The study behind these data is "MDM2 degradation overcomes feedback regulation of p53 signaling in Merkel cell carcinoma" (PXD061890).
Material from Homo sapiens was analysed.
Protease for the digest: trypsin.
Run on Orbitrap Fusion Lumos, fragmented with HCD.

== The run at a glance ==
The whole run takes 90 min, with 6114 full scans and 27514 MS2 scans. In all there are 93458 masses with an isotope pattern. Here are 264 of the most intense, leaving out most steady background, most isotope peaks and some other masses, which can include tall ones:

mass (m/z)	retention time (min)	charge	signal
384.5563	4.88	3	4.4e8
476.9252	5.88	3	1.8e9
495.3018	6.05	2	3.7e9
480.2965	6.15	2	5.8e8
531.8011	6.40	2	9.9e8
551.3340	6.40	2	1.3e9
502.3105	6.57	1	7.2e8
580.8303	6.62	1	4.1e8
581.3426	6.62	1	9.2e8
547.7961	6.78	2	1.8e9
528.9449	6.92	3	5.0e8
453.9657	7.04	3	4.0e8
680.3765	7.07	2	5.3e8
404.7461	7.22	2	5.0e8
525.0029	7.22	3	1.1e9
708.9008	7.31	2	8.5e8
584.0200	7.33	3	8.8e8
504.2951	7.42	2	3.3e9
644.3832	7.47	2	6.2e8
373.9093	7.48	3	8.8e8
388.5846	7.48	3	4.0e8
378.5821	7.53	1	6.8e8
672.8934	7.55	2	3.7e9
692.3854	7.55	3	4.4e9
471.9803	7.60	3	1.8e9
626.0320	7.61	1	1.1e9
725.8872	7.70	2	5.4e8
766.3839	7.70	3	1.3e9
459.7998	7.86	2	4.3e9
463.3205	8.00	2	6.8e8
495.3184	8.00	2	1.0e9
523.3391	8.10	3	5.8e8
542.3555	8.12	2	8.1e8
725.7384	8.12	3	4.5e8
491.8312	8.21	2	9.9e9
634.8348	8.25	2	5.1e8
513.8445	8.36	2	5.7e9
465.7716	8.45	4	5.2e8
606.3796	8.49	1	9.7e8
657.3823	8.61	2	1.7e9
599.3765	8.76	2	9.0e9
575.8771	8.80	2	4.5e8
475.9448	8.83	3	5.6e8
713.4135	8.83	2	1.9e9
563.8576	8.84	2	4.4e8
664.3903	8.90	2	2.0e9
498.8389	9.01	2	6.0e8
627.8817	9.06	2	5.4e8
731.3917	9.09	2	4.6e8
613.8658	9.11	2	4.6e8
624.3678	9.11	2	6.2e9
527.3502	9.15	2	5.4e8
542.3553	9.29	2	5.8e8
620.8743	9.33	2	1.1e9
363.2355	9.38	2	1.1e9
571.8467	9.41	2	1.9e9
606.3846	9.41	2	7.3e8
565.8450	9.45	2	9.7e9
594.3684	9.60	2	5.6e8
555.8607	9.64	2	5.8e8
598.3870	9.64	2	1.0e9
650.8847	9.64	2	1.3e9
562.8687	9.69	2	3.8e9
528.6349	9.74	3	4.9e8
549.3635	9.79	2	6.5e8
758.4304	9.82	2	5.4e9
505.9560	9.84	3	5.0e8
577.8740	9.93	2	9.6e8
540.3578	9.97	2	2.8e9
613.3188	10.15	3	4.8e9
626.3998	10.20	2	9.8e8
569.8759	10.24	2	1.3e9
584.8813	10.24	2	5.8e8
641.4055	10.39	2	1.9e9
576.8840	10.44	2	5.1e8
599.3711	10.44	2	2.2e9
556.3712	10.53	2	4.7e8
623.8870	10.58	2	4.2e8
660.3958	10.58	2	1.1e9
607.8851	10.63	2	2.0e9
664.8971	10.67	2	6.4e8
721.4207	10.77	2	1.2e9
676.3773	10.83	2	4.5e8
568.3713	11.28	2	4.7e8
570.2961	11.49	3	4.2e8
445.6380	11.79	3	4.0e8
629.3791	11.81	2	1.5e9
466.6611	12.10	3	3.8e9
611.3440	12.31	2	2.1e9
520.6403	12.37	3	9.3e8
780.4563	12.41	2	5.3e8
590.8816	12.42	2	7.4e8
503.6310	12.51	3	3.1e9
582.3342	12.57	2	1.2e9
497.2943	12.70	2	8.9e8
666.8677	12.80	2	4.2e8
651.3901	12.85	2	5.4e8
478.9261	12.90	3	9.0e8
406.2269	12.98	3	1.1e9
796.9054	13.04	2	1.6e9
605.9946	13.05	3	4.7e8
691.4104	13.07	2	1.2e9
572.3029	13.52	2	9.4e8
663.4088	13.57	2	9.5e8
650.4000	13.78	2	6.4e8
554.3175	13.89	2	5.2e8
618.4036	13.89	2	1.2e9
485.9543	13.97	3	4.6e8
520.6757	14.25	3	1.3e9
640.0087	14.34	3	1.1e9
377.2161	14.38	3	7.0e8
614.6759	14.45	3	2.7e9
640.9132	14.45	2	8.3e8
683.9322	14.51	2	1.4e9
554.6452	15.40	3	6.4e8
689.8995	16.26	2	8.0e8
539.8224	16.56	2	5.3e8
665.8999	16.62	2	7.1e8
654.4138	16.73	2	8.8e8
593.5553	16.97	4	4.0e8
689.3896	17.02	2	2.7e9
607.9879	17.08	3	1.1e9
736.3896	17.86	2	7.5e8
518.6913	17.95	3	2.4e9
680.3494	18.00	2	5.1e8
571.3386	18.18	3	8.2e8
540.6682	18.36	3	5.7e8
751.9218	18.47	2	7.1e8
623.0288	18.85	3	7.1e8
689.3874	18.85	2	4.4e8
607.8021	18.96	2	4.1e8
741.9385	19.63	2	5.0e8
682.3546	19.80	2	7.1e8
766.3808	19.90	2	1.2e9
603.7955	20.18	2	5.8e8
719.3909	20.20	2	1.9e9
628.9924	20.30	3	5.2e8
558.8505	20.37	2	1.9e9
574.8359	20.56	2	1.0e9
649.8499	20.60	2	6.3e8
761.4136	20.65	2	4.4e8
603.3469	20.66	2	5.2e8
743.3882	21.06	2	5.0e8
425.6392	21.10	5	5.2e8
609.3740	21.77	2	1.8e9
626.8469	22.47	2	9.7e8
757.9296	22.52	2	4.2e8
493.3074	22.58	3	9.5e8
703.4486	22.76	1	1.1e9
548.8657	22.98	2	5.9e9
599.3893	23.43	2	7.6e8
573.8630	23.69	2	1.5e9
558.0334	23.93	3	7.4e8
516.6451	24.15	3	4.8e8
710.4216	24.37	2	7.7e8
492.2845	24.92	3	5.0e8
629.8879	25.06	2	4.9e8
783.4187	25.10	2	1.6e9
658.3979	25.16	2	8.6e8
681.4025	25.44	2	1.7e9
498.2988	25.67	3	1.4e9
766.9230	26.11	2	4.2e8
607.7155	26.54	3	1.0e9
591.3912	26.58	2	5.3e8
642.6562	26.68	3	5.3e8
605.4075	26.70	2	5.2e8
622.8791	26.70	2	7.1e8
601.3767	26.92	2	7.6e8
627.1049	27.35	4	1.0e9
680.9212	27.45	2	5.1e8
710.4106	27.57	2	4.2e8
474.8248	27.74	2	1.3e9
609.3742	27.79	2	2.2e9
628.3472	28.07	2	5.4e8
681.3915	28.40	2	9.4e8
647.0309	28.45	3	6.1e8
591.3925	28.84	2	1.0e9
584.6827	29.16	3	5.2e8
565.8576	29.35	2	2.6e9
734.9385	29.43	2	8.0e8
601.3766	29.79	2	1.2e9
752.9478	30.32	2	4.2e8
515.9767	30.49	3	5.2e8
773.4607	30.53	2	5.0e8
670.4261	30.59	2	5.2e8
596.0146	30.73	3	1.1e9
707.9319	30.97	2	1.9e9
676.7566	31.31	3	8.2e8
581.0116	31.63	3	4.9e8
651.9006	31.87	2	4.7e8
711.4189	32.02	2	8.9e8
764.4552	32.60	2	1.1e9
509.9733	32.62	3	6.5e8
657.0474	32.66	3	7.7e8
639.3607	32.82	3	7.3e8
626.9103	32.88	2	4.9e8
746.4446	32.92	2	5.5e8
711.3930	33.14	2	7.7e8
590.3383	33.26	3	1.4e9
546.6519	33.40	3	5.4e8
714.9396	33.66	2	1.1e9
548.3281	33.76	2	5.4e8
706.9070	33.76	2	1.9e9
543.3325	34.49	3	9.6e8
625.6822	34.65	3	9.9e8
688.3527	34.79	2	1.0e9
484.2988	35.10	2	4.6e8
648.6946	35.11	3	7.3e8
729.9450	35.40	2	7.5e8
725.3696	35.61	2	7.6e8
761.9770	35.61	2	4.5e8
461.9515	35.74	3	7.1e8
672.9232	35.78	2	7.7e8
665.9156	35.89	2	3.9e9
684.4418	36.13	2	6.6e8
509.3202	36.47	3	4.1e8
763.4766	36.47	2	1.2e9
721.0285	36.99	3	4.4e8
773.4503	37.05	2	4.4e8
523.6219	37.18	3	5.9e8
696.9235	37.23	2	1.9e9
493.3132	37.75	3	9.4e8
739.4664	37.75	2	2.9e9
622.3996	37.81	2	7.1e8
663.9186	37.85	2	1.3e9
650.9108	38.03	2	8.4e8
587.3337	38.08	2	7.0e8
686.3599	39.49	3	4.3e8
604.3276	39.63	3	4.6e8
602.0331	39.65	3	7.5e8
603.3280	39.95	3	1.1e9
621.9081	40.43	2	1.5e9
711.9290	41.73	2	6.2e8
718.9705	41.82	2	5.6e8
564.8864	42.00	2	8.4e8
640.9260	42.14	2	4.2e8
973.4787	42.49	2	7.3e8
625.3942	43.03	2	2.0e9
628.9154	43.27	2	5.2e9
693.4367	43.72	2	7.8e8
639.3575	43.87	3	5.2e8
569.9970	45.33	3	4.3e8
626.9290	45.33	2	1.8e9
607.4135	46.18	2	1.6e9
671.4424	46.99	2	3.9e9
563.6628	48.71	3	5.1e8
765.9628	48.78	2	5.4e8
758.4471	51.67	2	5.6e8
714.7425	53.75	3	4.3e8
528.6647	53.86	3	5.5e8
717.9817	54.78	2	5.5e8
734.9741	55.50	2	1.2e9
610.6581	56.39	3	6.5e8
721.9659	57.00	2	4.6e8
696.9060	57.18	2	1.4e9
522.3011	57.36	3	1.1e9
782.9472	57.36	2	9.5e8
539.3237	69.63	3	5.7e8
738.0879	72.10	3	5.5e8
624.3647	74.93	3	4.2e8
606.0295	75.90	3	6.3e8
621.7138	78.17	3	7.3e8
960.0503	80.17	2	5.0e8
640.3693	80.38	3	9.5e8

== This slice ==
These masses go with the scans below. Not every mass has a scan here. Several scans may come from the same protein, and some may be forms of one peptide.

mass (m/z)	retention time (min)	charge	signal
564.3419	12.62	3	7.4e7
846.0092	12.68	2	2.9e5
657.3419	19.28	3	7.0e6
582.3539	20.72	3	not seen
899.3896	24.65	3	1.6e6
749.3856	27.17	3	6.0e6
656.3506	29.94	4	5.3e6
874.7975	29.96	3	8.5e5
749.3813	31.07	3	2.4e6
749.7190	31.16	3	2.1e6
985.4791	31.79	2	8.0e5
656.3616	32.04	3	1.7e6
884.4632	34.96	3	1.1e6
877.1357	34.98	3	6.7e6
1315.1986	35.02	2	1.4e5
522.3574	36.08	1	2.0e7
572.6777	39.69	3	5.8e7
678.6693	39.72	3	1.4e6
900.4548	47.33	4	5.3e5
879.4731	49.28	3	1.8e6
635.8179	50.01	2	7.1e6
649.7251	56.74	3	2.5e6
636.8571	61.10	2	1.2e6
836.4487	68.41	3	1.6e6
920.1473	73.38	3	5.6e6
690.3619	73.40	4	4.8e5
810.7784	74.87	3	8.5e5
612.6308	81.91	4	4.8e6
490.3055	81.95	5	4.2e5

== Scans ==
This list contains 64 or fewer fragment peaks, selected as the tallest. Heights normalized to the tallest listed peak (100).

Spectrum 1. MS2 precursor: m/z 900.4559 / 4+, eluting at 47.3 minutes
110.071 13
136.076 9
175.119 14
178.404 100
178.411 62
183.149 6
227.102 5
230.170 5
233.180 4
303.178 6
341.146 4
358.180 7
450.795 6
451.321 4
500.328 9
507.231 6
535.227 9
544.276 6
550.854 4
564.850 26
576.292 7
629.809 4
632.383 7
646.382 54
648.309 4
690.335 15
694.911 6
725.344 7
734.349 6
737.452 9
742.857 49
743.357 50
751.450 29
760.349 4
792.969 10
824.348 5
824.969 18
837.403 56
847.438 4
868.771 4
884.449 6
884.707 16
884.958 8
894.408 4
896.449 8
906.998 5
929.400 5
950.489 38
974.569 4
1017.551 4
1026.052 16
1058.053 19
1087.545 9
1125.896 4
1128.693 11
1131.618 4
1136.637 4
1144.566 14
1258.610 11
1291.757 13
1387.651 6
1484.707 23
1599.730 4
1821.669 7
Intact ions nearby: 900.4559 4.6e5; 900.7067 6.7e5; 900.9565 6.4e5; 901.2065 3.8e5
Peak assignments:
mz,ion
175.119,y1
303.178,y2
576.292,y4
690.335,y5
837.403,y6
950.489,y7
1087.545,y8
544.276,y8^2
1144.566,y9
1258.610,y10
629.809,y10^2
1387.651,y11
1484.707,y12
742.857,y12^2
1599.730,y13
894.408,y15^2
450.795,b2^2
500.328,b3^2
1128.693,b4
564.850,b4^2
1291.757,b5
646.382,b5^2
694.911,b6^2
751.450,b7^2
824.969,b8^2
1058.053,b12^2
734.349,y12-NH3^2
884.449,prec-CH4SO^4
227.102,internal-PE
341.146,internal-PEN
358.180,internal-PIM(+15.99)
535.227,internal-PENGH
648.309,internal-PENGHI
110.071,Imm-H
136.076,Imm-Y
743.357,y12^2 13C
884.707,prec-CH4SO^4 13C
884.958,prec-CH4SO^4 13C2
Assignment: (+304.21)-YK(+304.21)VEYPIM(+15.99)YSTDPENGHIFNC(+57.02)IQR
Reliability: 99%
Source protein: Glutathione S-transferase 3, mitochondrial (MGST3, O14880)

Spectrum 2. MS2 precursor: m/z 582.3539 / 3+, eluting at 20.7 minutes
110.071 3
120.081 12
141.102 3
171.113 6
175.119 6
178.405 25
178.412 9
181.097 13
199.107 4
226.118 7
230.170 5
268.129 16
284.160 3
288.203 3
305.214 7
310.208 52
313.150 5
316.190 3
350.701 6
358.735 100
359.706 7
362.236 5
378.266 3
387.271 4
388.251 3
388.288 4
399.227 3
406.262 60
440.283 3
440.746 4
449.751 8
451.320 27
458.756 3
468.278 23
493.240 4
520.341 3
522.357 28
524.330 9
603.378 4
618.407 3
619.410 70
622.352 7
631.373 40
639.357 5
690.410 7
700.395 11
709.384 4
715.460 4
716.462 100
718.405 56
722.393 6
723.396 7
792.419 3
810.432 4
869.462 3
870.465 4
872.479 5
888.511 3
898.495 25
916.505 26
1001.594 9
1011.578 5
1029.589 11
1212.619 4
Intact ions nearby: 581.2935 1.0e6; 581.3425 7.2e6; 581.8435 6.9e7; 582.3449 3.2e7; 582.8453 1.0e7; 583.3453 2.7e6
Peak assignments:
mz,ion
451.320,y1
522.357,y2
619.410,y3
310.208,y3^2
716.462,y4
358.735,y4^2
406.262,b1
631.373,b3
718.405,b4
916.505,b6
1029.589,b7
700.395,b4-H2O
898.495,b6-H2O
1011.578,b7-H2O
378.266,a1
603.378,a3
690.410,a4
888.511,a6
1001.594,a7
171.113,internal-PT-CO
181.097,internal-PT-H2O
199.107,internal-PT
226.118,internal-PQ
313.150,internal-PQS
399.227,internal-SPTL
305.214,whole tag
Assignment: (+304.21)-TPQSPTLPPAK(+304.21)
Reliability: 99%
Source protein: Coxsackievirus and adenovirus receptor (CXADR, P78310)

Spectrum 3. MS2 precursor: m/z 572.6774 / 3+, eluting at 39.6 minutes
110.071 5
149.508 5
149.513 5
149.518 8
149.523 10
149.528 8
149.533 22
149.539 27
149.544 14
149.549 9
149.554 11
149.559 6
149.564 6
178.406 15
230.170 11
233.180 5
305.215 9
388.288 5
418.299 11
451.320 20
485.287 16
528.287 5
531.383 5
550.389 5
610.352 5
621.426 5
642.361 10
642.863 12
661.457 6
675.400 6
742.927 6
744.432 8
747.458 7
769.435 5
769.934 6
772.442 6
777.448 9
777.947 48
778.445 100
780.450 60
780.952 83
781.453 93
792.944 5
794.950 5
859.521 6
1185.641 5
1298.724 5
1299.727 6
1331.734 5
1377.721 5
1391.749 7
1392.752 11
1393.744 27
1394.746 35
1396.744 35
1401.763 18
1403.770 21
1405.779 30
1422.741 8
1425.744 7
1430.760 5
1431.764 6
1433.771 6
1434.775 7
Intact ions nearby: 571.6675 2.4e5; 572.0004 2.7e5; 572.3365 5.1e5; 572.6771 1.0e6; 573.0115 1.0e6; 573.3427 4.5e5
Peak assignments:
mz,ion
451.320,y1
661.457,y3
1185.641,y8
1298.724,y9
418.299,b1
531.383,b2
769.435,b4
305.215,whole tag
1299.727,y9 13C
Assignment: (+304.21)-LLSESAQPLK(+304.21) + a sodium ion in place of a proton (+21.982 Da) (site open)
Reliability: 40%
Source protein: Thioredoxin-related transmembrane protein 1 (TMX1, Q9H3N1), if the peptide is right

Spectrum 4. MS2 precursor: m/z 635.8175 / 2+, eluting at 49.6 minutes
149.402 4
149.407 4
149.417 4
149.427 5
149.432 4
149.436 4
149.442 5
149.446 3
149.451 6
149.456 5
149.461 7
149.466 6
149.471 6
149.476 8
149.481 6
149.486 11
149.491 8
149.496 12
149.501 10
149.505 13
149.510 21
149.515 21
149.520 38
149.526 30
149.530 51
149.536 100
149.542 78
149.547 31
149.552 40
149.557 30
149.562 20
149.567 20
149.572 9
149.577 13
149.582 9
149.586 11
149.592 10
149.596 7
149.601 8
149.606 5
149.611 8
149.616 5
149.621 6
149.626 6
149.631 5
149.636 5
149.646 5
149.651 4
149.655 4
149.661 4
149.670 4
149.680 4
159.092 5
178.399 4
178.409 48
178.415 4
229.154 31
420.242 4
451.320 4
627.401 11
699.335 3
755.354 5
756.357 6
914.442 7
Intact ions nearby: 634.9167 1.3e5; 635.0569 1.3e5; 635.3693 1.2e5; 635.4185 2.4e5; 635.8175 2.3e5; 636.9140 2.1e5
Peak assignments: -
Assignment: unassigned

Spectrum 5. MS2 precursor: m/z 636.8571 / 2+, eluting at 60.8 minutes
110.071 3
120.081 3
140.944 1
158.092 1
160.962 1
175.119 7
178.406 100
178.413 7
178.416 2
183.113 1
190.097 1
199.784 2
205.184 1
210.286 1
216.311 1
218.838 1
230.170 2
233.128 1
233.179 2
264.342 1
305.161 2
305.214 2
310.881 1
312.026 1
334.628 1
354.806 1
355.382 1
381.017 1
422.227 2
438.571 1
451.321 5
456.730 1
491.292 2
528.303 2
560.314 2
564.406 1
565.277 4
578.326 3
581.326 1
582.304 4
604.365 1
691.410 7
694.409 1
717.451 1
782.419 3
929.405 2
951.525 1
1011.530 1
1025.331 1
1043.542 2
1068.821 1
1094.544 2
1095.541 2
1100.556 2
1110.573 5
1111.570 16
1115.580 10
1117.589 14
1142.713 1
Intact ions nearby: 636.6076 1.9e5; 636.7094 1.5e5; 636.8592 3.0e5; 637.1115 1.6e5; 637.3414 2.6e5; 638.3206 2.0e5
Peak assignments:
mz,ion
175.119,y1
582.304,y4
782.419,y6
491.292,b1
578.326,b2
691.410,b3
951.525,b5
158.092,y1-NH3
305.161,y2-NH3
565.277,y4-NH3
560.314,b2-H2O
120.081,Imm-F
305.214,whole tag
Assignment: (+304.21)-WSLPYFR
Reliability: 90%
Source protein: Bifunctional peptidase and (3S)-lysyl hydroxylase JMJD7 (JMJD7, P0C870) (or a close relative)

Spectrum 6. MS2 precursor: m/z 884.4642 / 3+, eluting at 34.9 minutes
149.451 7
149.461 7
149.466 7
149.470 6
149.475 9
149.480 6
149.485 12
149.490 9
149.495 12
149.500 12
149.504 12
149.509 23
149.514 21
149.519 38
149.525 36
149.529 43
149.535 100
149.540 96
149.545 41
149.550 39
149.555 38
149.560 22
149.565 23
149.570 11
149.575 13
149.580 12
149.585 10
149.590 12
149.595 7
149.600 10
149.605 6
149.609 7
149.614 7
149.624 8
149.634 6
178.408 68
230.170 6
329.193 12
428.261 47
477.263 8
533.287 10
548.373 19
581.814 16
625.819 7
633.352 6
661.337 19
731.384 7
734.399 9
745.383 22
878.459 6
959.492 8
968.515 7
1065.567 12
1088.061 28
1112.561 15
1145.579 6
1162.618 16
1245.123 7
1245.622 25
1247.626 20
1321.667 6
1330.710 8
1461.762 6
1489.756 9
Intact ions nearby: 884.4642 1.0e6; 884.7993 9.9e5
Peak assignments: -
Assignment: no peptide assigned

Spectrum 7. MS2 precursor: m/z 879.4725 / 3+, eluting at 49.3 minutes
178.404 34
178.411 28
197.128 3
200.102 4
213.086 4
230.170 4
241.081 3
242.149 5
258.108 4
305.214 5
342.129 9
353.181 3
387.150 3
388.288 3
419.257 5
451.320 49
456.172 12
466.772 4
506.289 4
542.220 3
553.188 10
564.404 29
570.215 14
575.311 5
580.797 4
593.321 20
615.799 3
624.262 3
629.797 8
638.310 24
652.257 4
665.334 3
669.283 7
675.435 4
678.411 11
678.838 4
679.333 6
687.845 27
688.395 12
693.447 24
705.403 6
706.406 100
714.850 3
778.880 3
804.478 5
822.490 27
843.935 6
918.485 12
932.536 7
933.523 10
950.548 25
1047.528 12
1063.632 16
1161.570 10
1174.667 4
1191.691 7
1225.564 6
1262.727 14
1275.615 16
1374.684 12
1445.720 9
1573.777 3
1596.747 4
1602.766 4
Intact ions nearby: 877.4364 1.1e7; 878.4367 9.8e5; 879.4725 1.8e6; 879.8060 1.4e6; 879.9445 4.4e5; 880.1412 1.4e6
Peak assignments:
mz,ion
451.320,y1
564.404,y2
693.447,y3
822.490,y4
950.548,y5
1063.632,y6
1191.691,y7
1262.727,y8
419.257,b1
506.289,b2
593.321,b3
706.406,b4
918.485,b6
1047.528,b7
1161.570,b8
1275.615,b9
1374.684,b10
1445.720,b11
1573.777,b12
675.435,y3-H2O
804.478,y4-H2O
932.536,y5-H2O
933.523,y5-NH3
466.772,y5-H2O^2
1174.667,y7-NH3
575.311,b3-H2O
688.395,b4-H2O
678.411,a4
200.102,internal-AQ
213.086,internal-PD
242.149,internal-QL
258.108,internal-QE
342.129,internal-PDE
387.150,internal-QEE
456.172,internal-PDEN
570.215,internal-PDENN
669.283,internal-PDENNV
305.214,whole tag
Assignment: (+304.21)-NSSLPDENNVAQLQEELK(+304.21)
Reliability: 99%
Source protein: EVI5-like protein (EVI5L, Q96CN4)

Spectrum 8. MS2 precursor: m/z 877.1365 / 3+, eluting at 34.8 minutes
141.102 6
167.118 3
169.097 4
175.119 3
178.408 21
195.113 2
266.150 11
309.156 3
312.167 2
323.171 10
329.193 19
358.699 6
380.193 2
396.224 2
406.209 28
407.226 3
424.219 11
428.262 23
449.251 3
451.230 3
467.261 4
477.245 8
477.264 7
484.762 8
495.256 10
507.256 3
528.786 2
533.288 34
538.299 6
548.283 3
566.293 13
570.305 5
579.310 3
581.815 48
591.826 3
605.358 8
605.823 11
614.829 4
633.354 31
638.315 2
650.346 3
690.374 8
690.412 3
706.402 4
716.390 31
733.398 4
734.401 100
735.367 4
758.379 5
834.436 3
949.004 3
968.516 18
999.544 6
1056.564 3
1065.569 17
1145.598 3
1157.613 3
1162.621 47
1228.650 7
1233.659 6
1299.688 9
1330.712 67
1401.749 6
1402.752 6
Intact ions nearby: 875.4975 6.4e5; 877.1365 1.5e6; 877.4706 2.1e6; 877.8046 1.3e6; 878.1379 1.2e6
Peak assignments:
mz,ion
175.119,y1
329.193,y3
428.262,y4
758.379,y7
968.516,y9
484.762,y9^2
1065.569,y10
533.288,y10^2
1162.621,y11
581.815,y11^2
1233.659,y12
1330.712,y13
1401.749,y14
477.264,b2
633.354,b4
734.401,b5
999.544,b8
1056.564,b9
1157.613,b10
1228.650,b11
1299.688,b12
312.167,y3-NH3
1145.598,y11-NH3
716.390,b5-H2O
605.358,a4
706.402,a5
141.102,internal-PA-CO
167.118,internal-PP-CO
169.097,internal-PA
195.113,internal-PP
266.150,internal-PPA
323.171,internal-PPAG
424.219,internal-PPAGT
495.256,internal-PPAGTA
638.315,internal-PPLSQD
1402.752,y14 13C
Assignment: (+304.21)-GDGVTPPAGTAAPAPPPLSQDVPGR
Reliability: 99%
Source protein: Histone-lysine N-methyltransferase EHMT2 (EHMT2, Q96KQ7)

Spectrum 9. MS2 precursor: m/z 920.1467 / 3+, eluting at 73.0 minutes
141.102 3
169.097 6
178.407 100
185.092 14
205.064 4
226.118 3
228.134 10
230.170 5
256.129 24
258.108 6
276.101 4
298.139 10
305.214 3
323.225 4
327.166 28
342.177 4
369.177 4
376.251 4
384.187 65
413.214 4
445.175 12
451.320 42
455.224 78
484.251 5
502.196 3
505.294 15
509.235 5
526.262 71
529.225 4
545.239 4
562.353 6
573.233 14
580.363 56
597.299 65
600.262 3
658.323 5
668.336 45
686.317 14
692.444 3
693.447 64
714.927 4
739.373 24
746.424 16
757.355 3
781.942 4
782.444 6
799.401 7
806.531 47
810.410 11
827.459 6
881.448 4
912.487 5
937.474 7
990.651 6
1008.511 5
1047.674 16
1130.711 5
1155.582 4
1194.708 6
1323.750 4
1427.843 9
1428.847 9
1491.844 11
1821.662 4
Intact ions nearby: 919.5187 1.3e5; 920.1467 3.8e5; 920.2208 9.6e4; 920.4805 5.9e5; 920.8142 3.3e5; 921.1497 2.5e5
Peak assignments:
mz,ion
451.320,y1
580.363,y2
693.447,y3
806.531,y4
990.651,y6
1047.674,y7
1194.708,y8
1323.750,y9
1491.844,y11
746.424,y11^2
781.942,y12^2
185.092,b2
256.129,b3
327.166,b4
384.187,b5
455.224,b6
526.262,b7
597.299,b8
668.336,b9
739.373,b10
810.410,b11
881.448,b12
562.353,y2-H2O
1130.711,y8-CH4SO
1427.843,y11-CH4SO
228.134,a3
141.102,internal-AP-CO
169.097,internal-AP
205.064,internal-M(+15.99)G
258.108,internal-AEG
276.101,internal-M(+15.99)GA
298.139,internal-EAP
369.177,internal-EAPA
445.175,internal-PAEM(+15.99)
502.196,internal-PAEM(+15.99)G
573.233,internal-PAEM(+15.99)GA
305.214,whole tag
782.444,y12^2 13C
1428.847,y11-CH4SO 13C
Assignment: (+42.01)-AAAAGAAAAAAAEGEAPAEM(+15.99)GALLLEK(+304.21)
Reliability: 99%
Source protein: Histone-lysine N-methyltransferase EHMT2 (EHMT2, Q96KQ7)

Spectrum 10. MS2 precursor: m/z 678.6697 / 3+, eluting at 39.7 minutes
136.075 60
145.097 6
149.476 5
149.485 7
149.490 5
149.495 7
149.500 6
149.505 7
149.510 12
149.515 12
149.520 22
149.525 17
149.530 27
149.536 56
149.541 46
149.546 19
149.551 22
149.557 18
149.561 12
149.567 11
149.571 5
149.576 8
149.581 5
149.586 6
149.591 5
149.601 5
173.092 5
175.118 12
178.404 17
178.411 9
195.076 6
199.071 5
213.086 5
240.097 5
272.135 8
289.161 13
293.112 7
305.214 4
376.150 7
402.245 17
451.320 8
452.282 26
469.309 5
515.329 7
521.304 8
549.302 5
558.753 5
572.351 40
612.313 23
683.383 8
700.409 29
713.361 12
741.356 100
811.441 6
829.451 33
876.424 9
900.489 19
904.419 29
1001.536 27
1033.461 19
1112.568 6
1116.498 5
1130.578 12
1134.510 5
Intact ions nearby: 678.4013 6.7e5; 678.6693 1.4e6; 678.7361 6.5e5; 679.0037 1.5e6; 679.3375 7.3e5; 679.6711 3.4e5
Peak assignments:
mz,ion
175.118,y1
289.161,y2
402.245,y3
515.329,y4
572.351,y5
700.409,y6
829.451,y7
900.489,y8
1001.536,y9
1130.578,y10
452.282,b1
612.313,b2
741.356,b3
904.419,b4
1033.461,b5
1134.510,b6
272.135,y2-NH3
683.383,y6-NH3
811.441,y7-H2O
1112.568,y10-H2O
1116.498,b6-H2O
713.361,a3
876.424,a4
145.097,internal-TA-CO
173.092,internal-TA
293.112,internal-EY
136.075,Imm-Y
305.214,whole tag
Assignment: (+304.21)-FC(+57.02)EYETAEQGLLNR
Reliability: 99%
Source protein: Zinc finger Y-chromosomal protein (ZFY, P08048) (or a close relative)

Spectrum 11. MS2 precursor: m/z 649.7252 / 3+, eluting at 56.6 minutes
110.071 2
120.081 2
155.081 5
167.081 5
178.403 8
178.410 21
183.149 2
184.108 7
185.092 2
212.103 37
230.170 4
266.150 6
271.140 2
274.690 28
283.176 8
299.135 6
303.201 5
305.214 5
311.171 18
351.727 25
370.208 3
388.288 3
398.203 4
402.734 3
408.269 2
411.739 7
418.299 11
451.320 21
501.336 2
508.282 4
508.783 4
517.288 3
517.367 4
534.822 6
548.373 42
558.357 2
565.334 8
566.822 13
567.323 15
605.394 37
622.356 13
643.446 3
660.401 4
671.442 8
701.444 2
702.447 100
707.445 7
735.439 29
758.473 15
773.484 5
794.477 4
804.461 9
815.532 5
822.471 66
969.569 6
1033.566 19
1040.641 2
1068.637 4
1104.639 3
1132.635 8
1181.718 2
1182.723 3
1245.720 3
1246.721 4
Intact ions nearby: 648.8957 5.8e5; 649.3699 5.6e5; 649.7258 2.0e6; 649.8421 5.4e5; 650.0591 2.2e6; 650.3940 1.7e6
Peak assignments: -
Assignment: no reliable match

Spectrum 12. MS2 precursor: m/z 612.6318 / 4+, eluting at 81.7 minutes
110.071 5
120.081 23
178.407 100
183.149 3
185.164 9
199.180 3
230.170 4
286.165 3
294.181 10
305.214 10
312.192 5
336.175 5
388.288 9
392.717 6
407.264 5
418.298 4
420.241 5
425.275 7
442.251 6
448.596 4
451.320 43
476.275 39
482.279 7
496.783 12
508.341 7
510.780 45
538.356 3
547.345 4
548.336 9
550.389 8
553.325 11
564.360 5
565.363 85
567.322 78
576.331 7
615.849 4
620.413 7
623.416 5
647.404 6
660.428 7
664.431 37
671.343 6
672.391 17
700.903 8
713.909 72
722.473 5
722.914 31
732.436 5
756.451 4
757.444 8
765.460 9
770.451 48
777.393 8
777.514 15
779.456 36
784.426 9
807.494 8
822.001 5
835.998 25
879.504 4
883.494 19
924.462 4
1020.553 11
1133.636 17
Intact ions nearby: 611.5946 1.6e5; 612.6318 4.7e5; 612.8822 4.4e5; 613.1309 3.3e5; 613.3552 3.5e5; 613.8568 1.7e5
Peak assignments:
mz,ion
451.320,y1
565.363,y2
664.431,y3
777.514,y4
420.241,b1
671.343,b3
336.175,b3^2
784.426,b4
392.717,b4^2
883.494,b5
442.251,b5^2
1020.553,b6
510.780,b6^2
1133.636,b7
567.322,b7^2
615.849,b8^2
672.391,b9^2
448.596,b9^3
722.914,b10^2
482.279,b10^3
779.456,b11^2
835.998,b12^2
548.336,y2-NH3
647.404,y3-NH3
713.909,b10-H2O^2
770.451,b11-H2O^2
294.181,internal-PLT-H2O
312.192,internal-PLT
425.275,internal-LPLT
538.356,internal-PLTLI
110.071,Imm-H
305.214,whole tag
Assignment: (+304.21)-DNHLVHLPLTLILVNK(+304.21)
Reliability: 99%
Source protein: Rho GTPase-activating protein 35 (ARHGAP35, Q9NRY4)

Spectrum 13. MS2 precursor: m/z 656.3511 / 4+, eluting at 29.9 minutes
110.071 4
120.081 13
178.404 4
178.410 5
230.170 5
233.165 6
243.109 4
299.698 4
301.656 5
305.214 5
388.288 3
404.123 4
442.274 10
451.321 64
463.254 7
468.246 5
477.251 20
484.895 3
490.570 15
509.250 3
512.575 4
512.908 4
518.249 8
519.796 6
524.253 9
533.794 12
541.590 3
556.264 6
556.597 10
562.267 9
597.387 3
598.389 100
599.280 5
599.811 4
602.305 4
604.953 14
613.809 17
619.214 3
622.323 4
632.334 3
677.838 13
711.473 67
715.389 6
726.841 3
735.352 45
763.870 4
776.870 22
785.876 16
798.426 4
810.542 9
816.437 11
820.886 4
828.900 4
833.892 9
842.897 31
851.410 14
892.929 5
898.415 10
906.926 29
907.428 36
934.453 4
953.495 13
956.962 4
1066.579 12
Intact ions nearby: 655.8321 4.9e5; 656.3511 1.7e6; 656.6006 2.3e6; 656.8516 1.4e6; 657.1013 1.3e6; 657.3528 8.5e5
Peak assignments:
mz,ion
451.321,y1
598.389,y2
299.698,y2^2
711.473,y3
810.542,y4
442.274,b1
602.305,b2
301.656,b2^2
715.389,b3
816.437,b4
953.495,b5
477.251,b5^2
1066.579,b6
533.794,b6^2
613.809,b7^2
677.838,b8^2
735.352,b9^2
490.570,b9^3
785.876,b10^2
524.253,b10^3
842.897,b11^2
562.267,b11^3
906.926,b12^2
604.953,b12^3
798.426,b4-H2O
468.246,b5-H2O^2
726.841,b9-NH3^2
776.870,b10-H2O^2
833.892,b11-H2O^2
898.415,b12-NH3^2
243.109,internal-NQ
404.123,internal-C(+57.02)QD
110.071,Imm-H
120.081,Imm-F
305.214,whole tag
907.428,b12^2 13C
Assignment: (+304.21)-HC(+57.02)LTHIC(+57.02)QDTNQVLFK(+304.21)
Reliability: 99%
Source protein: KAT8 regulatory NSL complex subunit 2 (KANSL2, Q9H9L4)

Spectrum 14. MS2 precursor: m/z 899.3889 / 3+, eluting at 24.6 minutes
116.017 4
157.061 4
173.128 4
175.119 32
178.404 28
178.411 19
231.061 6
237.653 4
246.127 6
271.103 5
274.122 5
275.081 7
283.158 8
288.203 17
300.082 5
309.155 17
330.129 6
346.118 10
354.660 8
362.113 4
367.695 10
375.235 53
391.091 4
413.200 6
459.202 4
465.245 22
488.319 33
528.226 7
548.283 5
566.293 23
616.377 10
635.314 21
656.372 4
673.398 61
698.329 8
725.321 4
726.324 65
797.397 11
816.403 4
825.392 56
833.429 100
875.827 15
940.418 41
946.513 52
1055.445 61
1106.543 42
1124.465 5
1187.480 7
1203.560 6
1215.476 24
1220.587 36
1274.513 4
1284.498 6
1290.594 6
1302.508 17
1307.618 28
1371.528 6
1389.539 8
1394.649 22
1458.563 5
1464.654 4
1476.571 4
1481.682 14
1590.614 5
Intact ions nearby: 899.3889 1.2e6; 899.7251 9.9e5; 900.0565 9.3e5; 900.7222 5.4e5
Peak assignments:
mz,ion
175.119,y1
288.203,y2
375.235,y3
488.319,y4
616.377,y5
673.398,y6
833.429,y7
946.513,y8
1106.543,y9
1220.587,y10
1307.618,y11
1394.649,y12
1481.682,y13
465.245,b1
566.293,b2
726.324,b3
825.392,b4
940.418,b5
1055.445,b6
1215.476,b7
1302.508,b8
1389.539,b9
1476.571,b10
1590.614,b11
656.372,y6-NH3
816.403,y7-NH3
1203.560,y10-NH3
1290.594,y11-NH3
1464.654,y13-NH3
548.283,b2-H2O
1284.498,b8-H2O
1371.528,b9-H2O
1458.563,b10-H2O
698.329,a3
797.397,a4
1187.480,a7
1274.513,a8
231.061,internal-DD
246.127,internal-C(+57.02)L-CO
274.122,internal-C(+57.02)L
275.081,internal-NC(+57.02)
330.129,internal-VDD
346.118,internal-C(+57.02)GQ
362.113,internal-SNC(+57.02)
391.091,internal-DDC(+57.02)
459.202,internal-LC(+57.02)GQ
Assignment: (+304.21)-C(+57.02)TC(+57.02)VDDC(+57.02)SSSNC(+57.02)LC(+57.02)GQLSIR
Reliability: 99%
Source protein: Histone-lysine N-methyltransferase EHMT2 (EHMT2, Q96KQ7)

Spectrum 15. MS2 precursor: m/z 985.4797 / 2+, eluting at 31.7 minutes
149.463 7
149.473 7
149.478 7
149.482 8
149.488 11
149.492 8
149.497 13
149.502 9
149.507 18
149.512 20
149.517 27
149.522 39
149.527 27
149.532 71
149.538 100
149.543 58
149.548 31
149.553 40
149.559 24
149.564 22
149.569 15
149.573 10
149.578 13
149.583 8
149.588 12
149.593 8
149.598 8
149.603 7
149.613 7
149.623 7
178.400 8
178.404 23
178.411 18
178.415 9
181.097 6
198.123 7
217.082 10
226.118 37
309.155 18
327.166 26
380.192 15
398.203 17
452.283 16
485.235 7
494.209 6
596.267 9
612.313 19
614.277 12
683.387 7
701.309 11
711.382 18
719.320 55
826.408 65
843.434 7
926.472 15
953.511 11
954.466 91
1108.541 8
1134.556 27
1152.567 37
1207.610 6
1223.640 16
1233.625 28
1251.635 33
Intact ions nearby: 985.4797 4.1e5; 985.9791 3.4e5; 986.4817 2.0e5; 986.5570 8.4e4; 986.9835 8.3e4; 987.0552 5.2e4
Peak assignments:
mz,ion
494.209,y5
719.320,y7
452.283,b1
612.313,b2
711.382,b3
826.408,b4
954.466,b5
1152.567,b7
1251.635,b8
217.082,y2-H2O
701.309,y7-H2O
1134.556,b7-H2O
1233.625,b8-H2O
683.387,a3
926.472,a5
1223.640,a8
309.155,internal-QPT-H2O
327.166,internal-QPT
398.203,internal-PQTA
485.235,internal-PQTAS
614.277,internal-PQTASE
Assignment: (+304.21)-FC(+57.02)VDQPTVPQTASES
Reliability: 99%
Source protein: B-cell CLL/lymphoma 7 protein family member B (BCL7B, Q9BQE9)

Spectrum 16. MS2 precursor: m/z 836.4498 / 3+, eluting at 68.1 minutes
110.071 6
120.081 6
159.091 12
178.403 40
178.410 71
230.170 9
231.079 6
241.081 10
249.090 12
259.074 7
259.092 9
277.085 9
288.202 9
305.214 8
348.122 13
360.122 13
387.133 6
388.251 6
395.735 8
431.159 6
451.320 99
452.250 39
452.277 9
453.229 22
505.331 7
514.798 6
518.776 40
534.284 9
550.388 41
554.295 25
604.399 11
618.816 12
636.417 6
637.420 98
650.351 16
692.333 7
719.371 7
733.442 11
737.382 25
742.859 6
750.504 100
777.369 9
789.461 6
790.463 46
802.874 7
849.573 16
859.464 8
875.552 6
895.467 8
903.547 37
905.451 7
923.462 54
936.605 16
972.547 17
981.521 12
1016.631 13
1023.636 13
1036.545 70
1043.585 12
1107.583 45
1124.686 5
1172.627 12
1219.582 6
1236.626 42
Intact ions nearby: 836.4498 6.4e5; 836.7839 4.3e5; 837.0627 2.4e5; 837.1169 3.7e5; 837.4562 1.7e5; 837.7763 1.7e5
Peak assignments:
mz,ion
451.320,y1
550.388,y2
637.420,y3
750.504,y4
849.573,y5
936.605,y6
1023.636,y7
1124.686,y8
452.250,b1
650.351,b3
737.382,b4
923.462,b5
1036.545,b6
1107.583,b7
1236.626,b8
719.371,b4-H2O
859.464,b5-CH4SO
905.451,b5-H2O
972.547,b6-CH4SO
1043.585,b7-CH4SO
1172.627,b8-CH4SO
895.467,a5
231.079,internal-M(+15.99)T-H2O
249.090,internal-M(+15.99)T
259.074,internal-EM(+15.99)-H2O
277.085,internal-EM(+15.99)
348.122,internal-AEM(+15.99)
159.091,Imm-W
305.214,whole tag
Assignment: (+304.21)-M(+15.99)PTSWLAEM(+15.99)TSSVISVK(+304.21)
Reliability: 99%
Source protein: Coxsackievirus and adenovirus receptor (CXADR, P78310)

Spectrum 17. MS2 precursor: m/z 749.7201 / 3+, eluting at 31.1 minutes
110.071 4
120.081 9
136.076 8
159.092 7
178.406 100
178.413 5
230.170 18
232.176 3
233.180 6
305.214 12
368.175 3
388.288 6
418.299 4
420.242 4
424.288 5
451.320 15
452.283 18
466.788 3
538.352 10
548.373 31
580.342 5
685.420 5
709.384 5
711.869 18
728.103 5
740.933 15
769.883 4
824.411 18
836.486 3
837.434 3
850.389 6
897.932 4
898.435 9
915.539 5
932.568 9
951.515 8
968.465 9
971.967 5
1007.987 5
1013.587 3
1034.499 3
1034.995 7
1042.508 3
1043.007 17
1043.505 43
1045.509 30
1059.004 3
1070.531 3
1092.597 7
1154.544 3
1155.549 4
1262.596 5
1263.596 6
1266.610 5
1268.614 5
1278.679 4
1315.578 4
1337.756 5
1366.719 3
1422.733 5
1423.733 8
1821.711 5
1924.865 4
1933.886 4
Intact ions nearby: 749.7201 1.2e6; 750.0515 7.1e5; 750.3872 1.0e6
Peak assignments:
mz,ion
451.320,y1
548.373,y2
932.568,y5
466.788,y5^2
1092.597,y6
1278.679,y7
1422.733,y9
711.869,y9^2
897.932,y12^2
452.283,b1
580.342,b2
709.384,b3
824.411,b4
968.465,b6
1154.544,b7
915.539,y5-NH3
424.288,a1
120.081,Imm-F
159.092,Imm-W
305.214,whole tag
898.435,y12^2 13C
1155.549,b7 13C
1423.733,y9 13C
Assignment: (+304.21)-FQEDGSWC(+57.02)PMRPK(+304.21) isolated at M+1
Reliability: 99%
Source protein: E3 SUMO-protein ligase PIAS2 (PIAS2, O75928)

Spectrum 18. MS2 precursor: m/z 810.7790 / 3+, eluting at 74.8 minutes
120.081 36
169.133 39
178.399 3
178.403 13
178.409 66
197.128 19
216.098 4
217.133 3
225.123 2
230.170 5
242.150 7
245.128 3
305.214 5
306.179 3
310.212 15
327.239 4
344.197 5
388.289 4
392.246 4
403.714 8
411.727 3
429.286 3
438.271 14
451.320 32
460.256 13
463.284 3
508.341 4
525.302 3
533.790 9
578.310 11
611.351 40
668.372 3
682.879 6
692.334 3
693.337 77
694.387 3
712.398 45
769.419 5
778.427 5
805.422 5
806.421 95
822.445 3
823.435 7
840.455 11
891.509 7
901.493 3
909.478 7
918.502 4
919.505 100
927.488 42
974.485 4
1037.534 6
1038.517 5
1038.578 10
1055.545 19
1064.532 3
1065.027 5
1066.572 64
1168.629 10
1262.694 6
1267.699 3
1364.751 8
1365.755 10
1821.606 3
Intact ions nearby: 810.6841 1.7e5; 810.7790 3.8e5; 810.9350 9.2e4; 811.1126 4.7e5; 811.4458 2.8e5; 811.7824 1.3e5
Peak assignments:
mz,ion
451.320,y1
611.351,y2
306.179,y2^2
712.398,y3
840.455,y4
927.488,y5
1055.545,y6
1168.629,y7
1267.699,y8
1364.751,y9
682.879,y9^2
392.246,b1
463.284,b2
578.310,b3
693.337,b4
806.421,b5
919.505,b6
1066.572,b7
1262.694,b9
694.387,y3-H2O
822.445,y4-H2O
823.435,y4-NH3
411.727,y4-H2O^2
909.478,y5-H2O
1037.534,y6-H2O
1038.517,y6-NH3
918.502,y13-NH3^2
901.493,b6-H2O
778.427,a5
891.509,a6
1038.578,a7
169.133,internal-PV-CO
197.128,internal-PV
216.098,internal-QS
217.133,internal-FP-CO
242.150,internal-LQ
245.128,internal-FP
310.212,internal-PVL
344.197,internal-FPV
438.271,internal-PVLQ
525.302,internal-PVLQS
120.081,Imm-F
305.214,whole tag
1365.755,y9 13C
Assignment: (+304.21)-SADDILFPVLQSQTC(+57.02)K(+304.21)
Reliability: 99%
Source protein: Rho GTPase-activating protein 35 (ARHGAP35, Q9NRY4)

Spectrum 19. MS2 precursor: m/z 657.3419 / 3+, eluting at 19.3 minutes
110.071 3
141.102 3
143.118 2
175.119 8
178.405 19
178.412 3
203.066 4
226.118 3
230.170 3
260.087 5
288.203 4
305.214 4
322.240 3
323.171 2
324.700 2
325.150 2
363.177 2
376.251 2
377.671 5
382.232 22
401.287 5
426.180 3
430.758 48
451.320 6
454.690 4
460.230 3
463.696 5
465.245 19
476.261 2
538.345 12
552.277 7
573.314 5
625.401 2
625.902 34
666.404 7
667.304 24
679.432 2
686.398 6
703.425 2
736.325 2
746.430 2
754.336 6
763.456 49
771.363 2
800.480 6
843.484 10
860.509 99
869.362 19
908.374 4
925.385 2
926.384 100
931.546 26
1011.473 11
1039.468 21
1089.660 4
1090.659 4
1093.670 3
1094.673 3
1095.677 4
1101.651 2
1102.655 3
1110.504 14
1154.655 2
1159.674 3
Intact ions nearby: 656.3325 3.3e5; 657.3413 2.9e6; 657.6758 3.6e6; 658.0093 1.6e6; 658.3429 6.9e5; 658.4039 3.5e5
Peak assignments:
mz,ion
175.119,y1
288.203,y2
401.287,y3
538.345,y4
666.404,y5
763.456,y6
382.232,y6^2
860.509,y7
430.758,y7^2
931.546,y8
1101.651,y10
465.245,b1
552.277,b2
667.304,b3
754.336,b4
869.362,b5
926.384,b6
1039.468,b7
1110.504,b8
746.430,y6-NH3
843.484,y7-NH3
736.325,b4-H2O
908.374,b6-H2O
1011.473,a7
203.066,internal-SD
226.118,internal-PQ
260.087,internal-SDG
323.171,internal-PPQ
363.177,internal-PQH
460.230,internal-PPQH
476.261,internal-PQHL
573.314,internal-PPQHL
686.398,internal-PPQHLI
110.071,Imm-H
305.214,whole tag
1102.655,y10 13C
Assignment: (+304.21)-C(+57.02)SDSDGLAPPQHLIR
Reliability: 99%
Source protein: Cellular tumor antigen p53 (TP53, P04637)

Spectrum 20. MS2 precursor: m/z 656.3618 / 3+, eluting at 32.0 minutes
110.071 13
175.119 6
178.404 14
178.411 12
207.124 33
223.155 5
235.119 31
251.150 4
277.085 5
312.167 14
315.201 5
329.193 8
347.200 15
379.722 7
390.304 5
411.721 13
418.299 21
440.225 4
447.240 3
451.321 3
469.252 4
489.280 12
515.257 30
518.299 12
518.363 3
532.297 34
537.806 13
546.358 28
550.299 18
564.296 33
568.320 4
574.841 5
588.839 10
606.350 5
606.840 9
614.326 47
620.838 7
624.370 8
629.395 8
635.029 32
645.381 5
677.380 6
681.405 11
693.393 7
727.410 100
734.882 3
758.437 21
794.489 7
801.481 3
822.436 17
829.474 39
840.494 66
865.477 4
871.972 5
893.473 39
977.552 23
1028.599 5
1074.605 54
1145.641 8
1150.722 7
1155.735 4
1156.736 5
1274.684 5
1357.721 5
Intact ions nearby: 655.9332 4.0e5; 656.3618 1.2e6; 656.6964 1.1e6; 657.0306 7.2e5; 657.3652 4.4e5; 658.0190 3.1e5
Peak assignments: -
Assignment: no confident match

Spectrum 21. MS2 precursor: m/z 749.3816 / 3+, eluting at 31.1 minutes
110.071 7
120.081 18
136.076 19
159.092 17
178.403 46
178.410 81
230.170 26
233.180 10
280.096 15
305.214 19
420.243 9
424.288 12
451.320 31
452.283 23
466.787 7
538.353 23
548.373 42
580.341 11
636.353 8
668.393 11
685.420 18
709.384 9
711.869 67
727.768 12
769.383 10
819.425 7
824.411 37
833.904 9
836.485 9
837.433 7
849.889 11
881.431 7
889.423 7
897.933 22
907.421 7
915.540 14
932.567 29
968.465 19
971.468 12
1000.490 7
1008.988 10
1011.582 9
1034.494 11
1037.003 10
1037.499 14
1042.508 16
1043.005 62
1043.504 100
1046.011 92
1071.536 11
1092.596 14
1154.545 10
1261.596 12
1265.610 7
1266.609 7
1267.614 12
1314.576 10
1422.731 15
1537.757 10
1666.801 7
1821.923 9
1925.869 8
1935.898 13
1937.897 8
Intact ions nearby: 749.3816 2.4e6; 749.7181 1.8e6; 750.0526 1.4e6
Peak assignments:
mz,ion
451.320,y1
548.373,y2
932.567,y5
466.787,y5^2
1092.596,y6
1422.731,y9
711.869,y9^2
1537.757,y10
769.383,y10^2
1666.801,y11
833.904,y11^2
897.933,y12^2
452.283,b1
580.341,b2
709.384,b3
824.411,b4
881.431,b5
968.465,b6
1154.545,b7
1314.576,b8
849.889,b11^2
915.540,y5-NH3
424.288,a1
120.081,Imm-F
159.092,Imm-W
305.214,whole tag
Assignment: (+304.21)-FQEDGSWC(+57.02)PMRPK(+304.21)
Reliability: 99%
Source protein: E3 SUMO-protein ligase PIAS2 (PIAS2, O75928)

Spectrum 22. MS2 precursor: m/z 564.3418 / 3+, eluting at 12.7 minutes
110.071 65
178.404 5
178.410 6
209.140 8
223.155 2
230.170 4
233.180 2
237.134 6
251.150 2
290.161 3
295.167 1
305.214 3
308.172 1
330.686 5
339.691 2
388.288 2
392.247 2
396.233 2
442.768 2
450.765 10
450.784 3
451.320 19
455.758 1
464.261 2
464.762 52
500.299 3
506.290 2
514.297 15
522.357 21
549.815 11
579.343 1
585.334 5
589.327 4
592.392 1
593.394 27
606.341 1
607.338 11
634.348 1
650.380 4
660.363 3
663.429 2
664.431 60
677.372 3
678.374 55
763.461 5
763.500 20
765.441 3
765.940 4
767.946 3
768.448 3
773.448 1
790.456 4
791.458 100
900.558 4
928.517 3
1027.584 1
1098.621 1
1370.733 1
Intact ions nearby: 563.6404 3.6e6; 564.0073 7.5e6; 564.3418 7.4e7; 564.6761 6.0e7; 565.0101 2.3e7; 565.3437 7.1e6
Peak assignments:
mz,ion
451.320,y1
522.357,y2
593.394,y3
664.431,y4
763.500,y5
900.558,y6
450.784,y6^2
392.247,b1
506.290,b3
607.338,b4
678.374,b5
791.458,b6
928.517,b7
464.762,b7^2
1027.584,b8
514.297,b8^2
1098.621,b9
549.815,b9^2
585.334,b10^2
589.327,b4-H2O
660.363,b5-H2O
773.448,b6-H2O
455.758,b7-H2O^2
579.343,a4
650.380,a5
763.461,a6
209.140,internal-HV-CO
223.155,internal-LH-CO
237.134,internal-HV
251.150,internal-LH
308.172,internal-HVA
110.071,Imm-H
305.214,whole tag
Assignment: (+304.21)-SGGTALHVAAAK(+304.21)
Reliability: 99%
Source protein: Protein phosphatase 1 regulatory subunit 12A (PPP1R12A, O14974)

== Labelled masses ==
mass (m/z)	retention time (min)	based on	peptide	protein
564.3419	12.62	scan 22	(+304.21)-SGGTALHVAAAK(+304.21)	PPP1R12A
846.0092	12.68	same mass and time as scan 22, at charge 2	(+304.21)-SGGTALHVAAAK(+304.21)	PPP1R12A
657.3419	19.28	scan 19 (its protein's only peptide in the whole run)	(+304.21)-C(+57.02)SDSDGLAPPQHLIR	TP53 (rests on one peptide)
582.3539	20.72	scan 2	(+304.21)-TPQSPTLPPAK(+304.21)	CXADR
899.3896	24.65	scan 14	(+304.21)-C(+57.02)TC(+57.02)VDDC(+57.02)SSSNC(+57.02)LC(+57.02)GQLSIR	EHMT2
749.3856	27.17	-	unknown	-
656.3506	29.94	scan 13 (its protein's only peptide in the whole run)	(+304.21)-HC(+57.02)LTHIC(+57.02)QDTNQVLFK(+304.21)	KANSL2 (rests on one peptide)
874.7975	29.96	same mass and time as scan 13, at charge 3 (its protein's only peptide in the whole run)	(+304.21)-HC(+57.02)LTHIC(+57.02)QDTNQVLFK(+304.21)	KANSL2 (rests on one peptide)
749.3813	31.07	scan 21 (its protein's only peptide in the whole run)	(+304.21)-FQEDGSWC(+57.02)PMRPK(+304.21)	PIAS2 (rests on one peptide)
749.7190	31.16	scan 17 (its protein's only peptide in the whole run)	(+304.21)-FQEDGSWC(+57.02)PMRPK(+304.21) isolated at M+1	PIAS2 (rests on one peptide)
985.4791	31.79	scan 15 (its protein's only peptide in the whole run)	(+304.21)-FC(+57.02)VDQPTVPQTASES	BCL7B (rests on one peptide)
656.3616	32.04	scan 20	unknown	-
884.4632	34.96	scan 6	unknown	-
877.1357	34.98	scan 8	(+304.21)-GDGVTPPAGTAAPAPPPLSQDVPGR	EHMT2
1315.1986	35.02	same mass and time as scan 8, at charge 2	(+304.21)-GDGVTPPAGTAAPAPPPLSQDVPGR	EHMT2
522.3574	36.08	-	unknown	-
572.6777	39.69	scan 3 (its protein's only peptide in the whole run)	(+304.21)-LLSESAQPLK(+304.21) plus a sodium ion in place of a proton (+21.982 Da), site not determined (only a guess)	TMX1, if the peptide is right (rests on one peptide)
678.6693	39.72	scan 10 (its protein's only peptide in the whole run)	(+304.21)-FC(+57.02)EYETAEQGLLNR	ZFY (or a close relative) (rests on one peptide)
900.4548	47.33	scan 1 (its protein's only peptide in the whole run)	(+304.21)-YK(+304.21)VEYPIM(+15.99)YSTDPENGHIFNC(+57.02)IQR	MGST3 (rests on one peptide)
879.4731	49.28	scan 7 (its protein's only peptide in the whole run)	(+304.21)-NSSLPDENNVAQLQEELK(+304.21)	EVI5L (rests on one peptide)
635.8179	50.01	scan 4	unknown	-
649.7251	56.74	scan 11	unknown	-
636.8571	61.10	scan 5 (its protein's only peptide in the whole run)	(+304.21)-WSLPYFR	JMJD7 (or a close relative) (rests on one peptide)
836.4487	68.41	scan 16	(+304.21)-M(+15.99)PTSWLAEM(+15.99)TSSVISVK(+304.21)	CXADR
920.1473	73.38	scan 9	(+42.01)-AAAAGAAAAAAAEGEAPAEM(+15.99)GALLLEK(+304.21)	EHMT2
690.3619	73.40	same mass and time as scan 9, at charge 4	(+42.01)-AAAAGAAAAAAAEGEAPAEM(+15.99)GALLLEK(+304.21)	EHMT2
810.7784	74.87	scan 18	(+304.21)-SADDILFPVLQSQTC(+57.02)K(+304.21)	ARHGAP35
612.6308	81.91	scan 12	(+304.21)-DNHLVHLPLTLILVNK(+304.21)	ARHGAP35
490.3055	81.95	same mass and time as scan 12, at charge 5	(+304.21)-DNHLVHLPLTLILVNK(+304.21)	ARHGAP35

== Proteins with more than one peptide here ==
- Scans 2 and 16: 2 peptides of Coxsackievirus and adenovirus receptor (CXADR, P78310). These scans cover residues 184-200 and 329-339 of its 365 residues.
- Scans 8, 9 and 14: 3 peptides of Histone-lysine N-methyltransferase EHMT2 (EHMT2, Q96KQ7). These scans cover residues 2-28, 551-575 and 974-993 of its 1210 residues.
- Scans 12 and 18: 2 peptides of Rho GTPase-activating protein 35 (ARHGAP35, Q9NRY4). These scans cover residues 690-705 and 795-810 of its 1499 residues.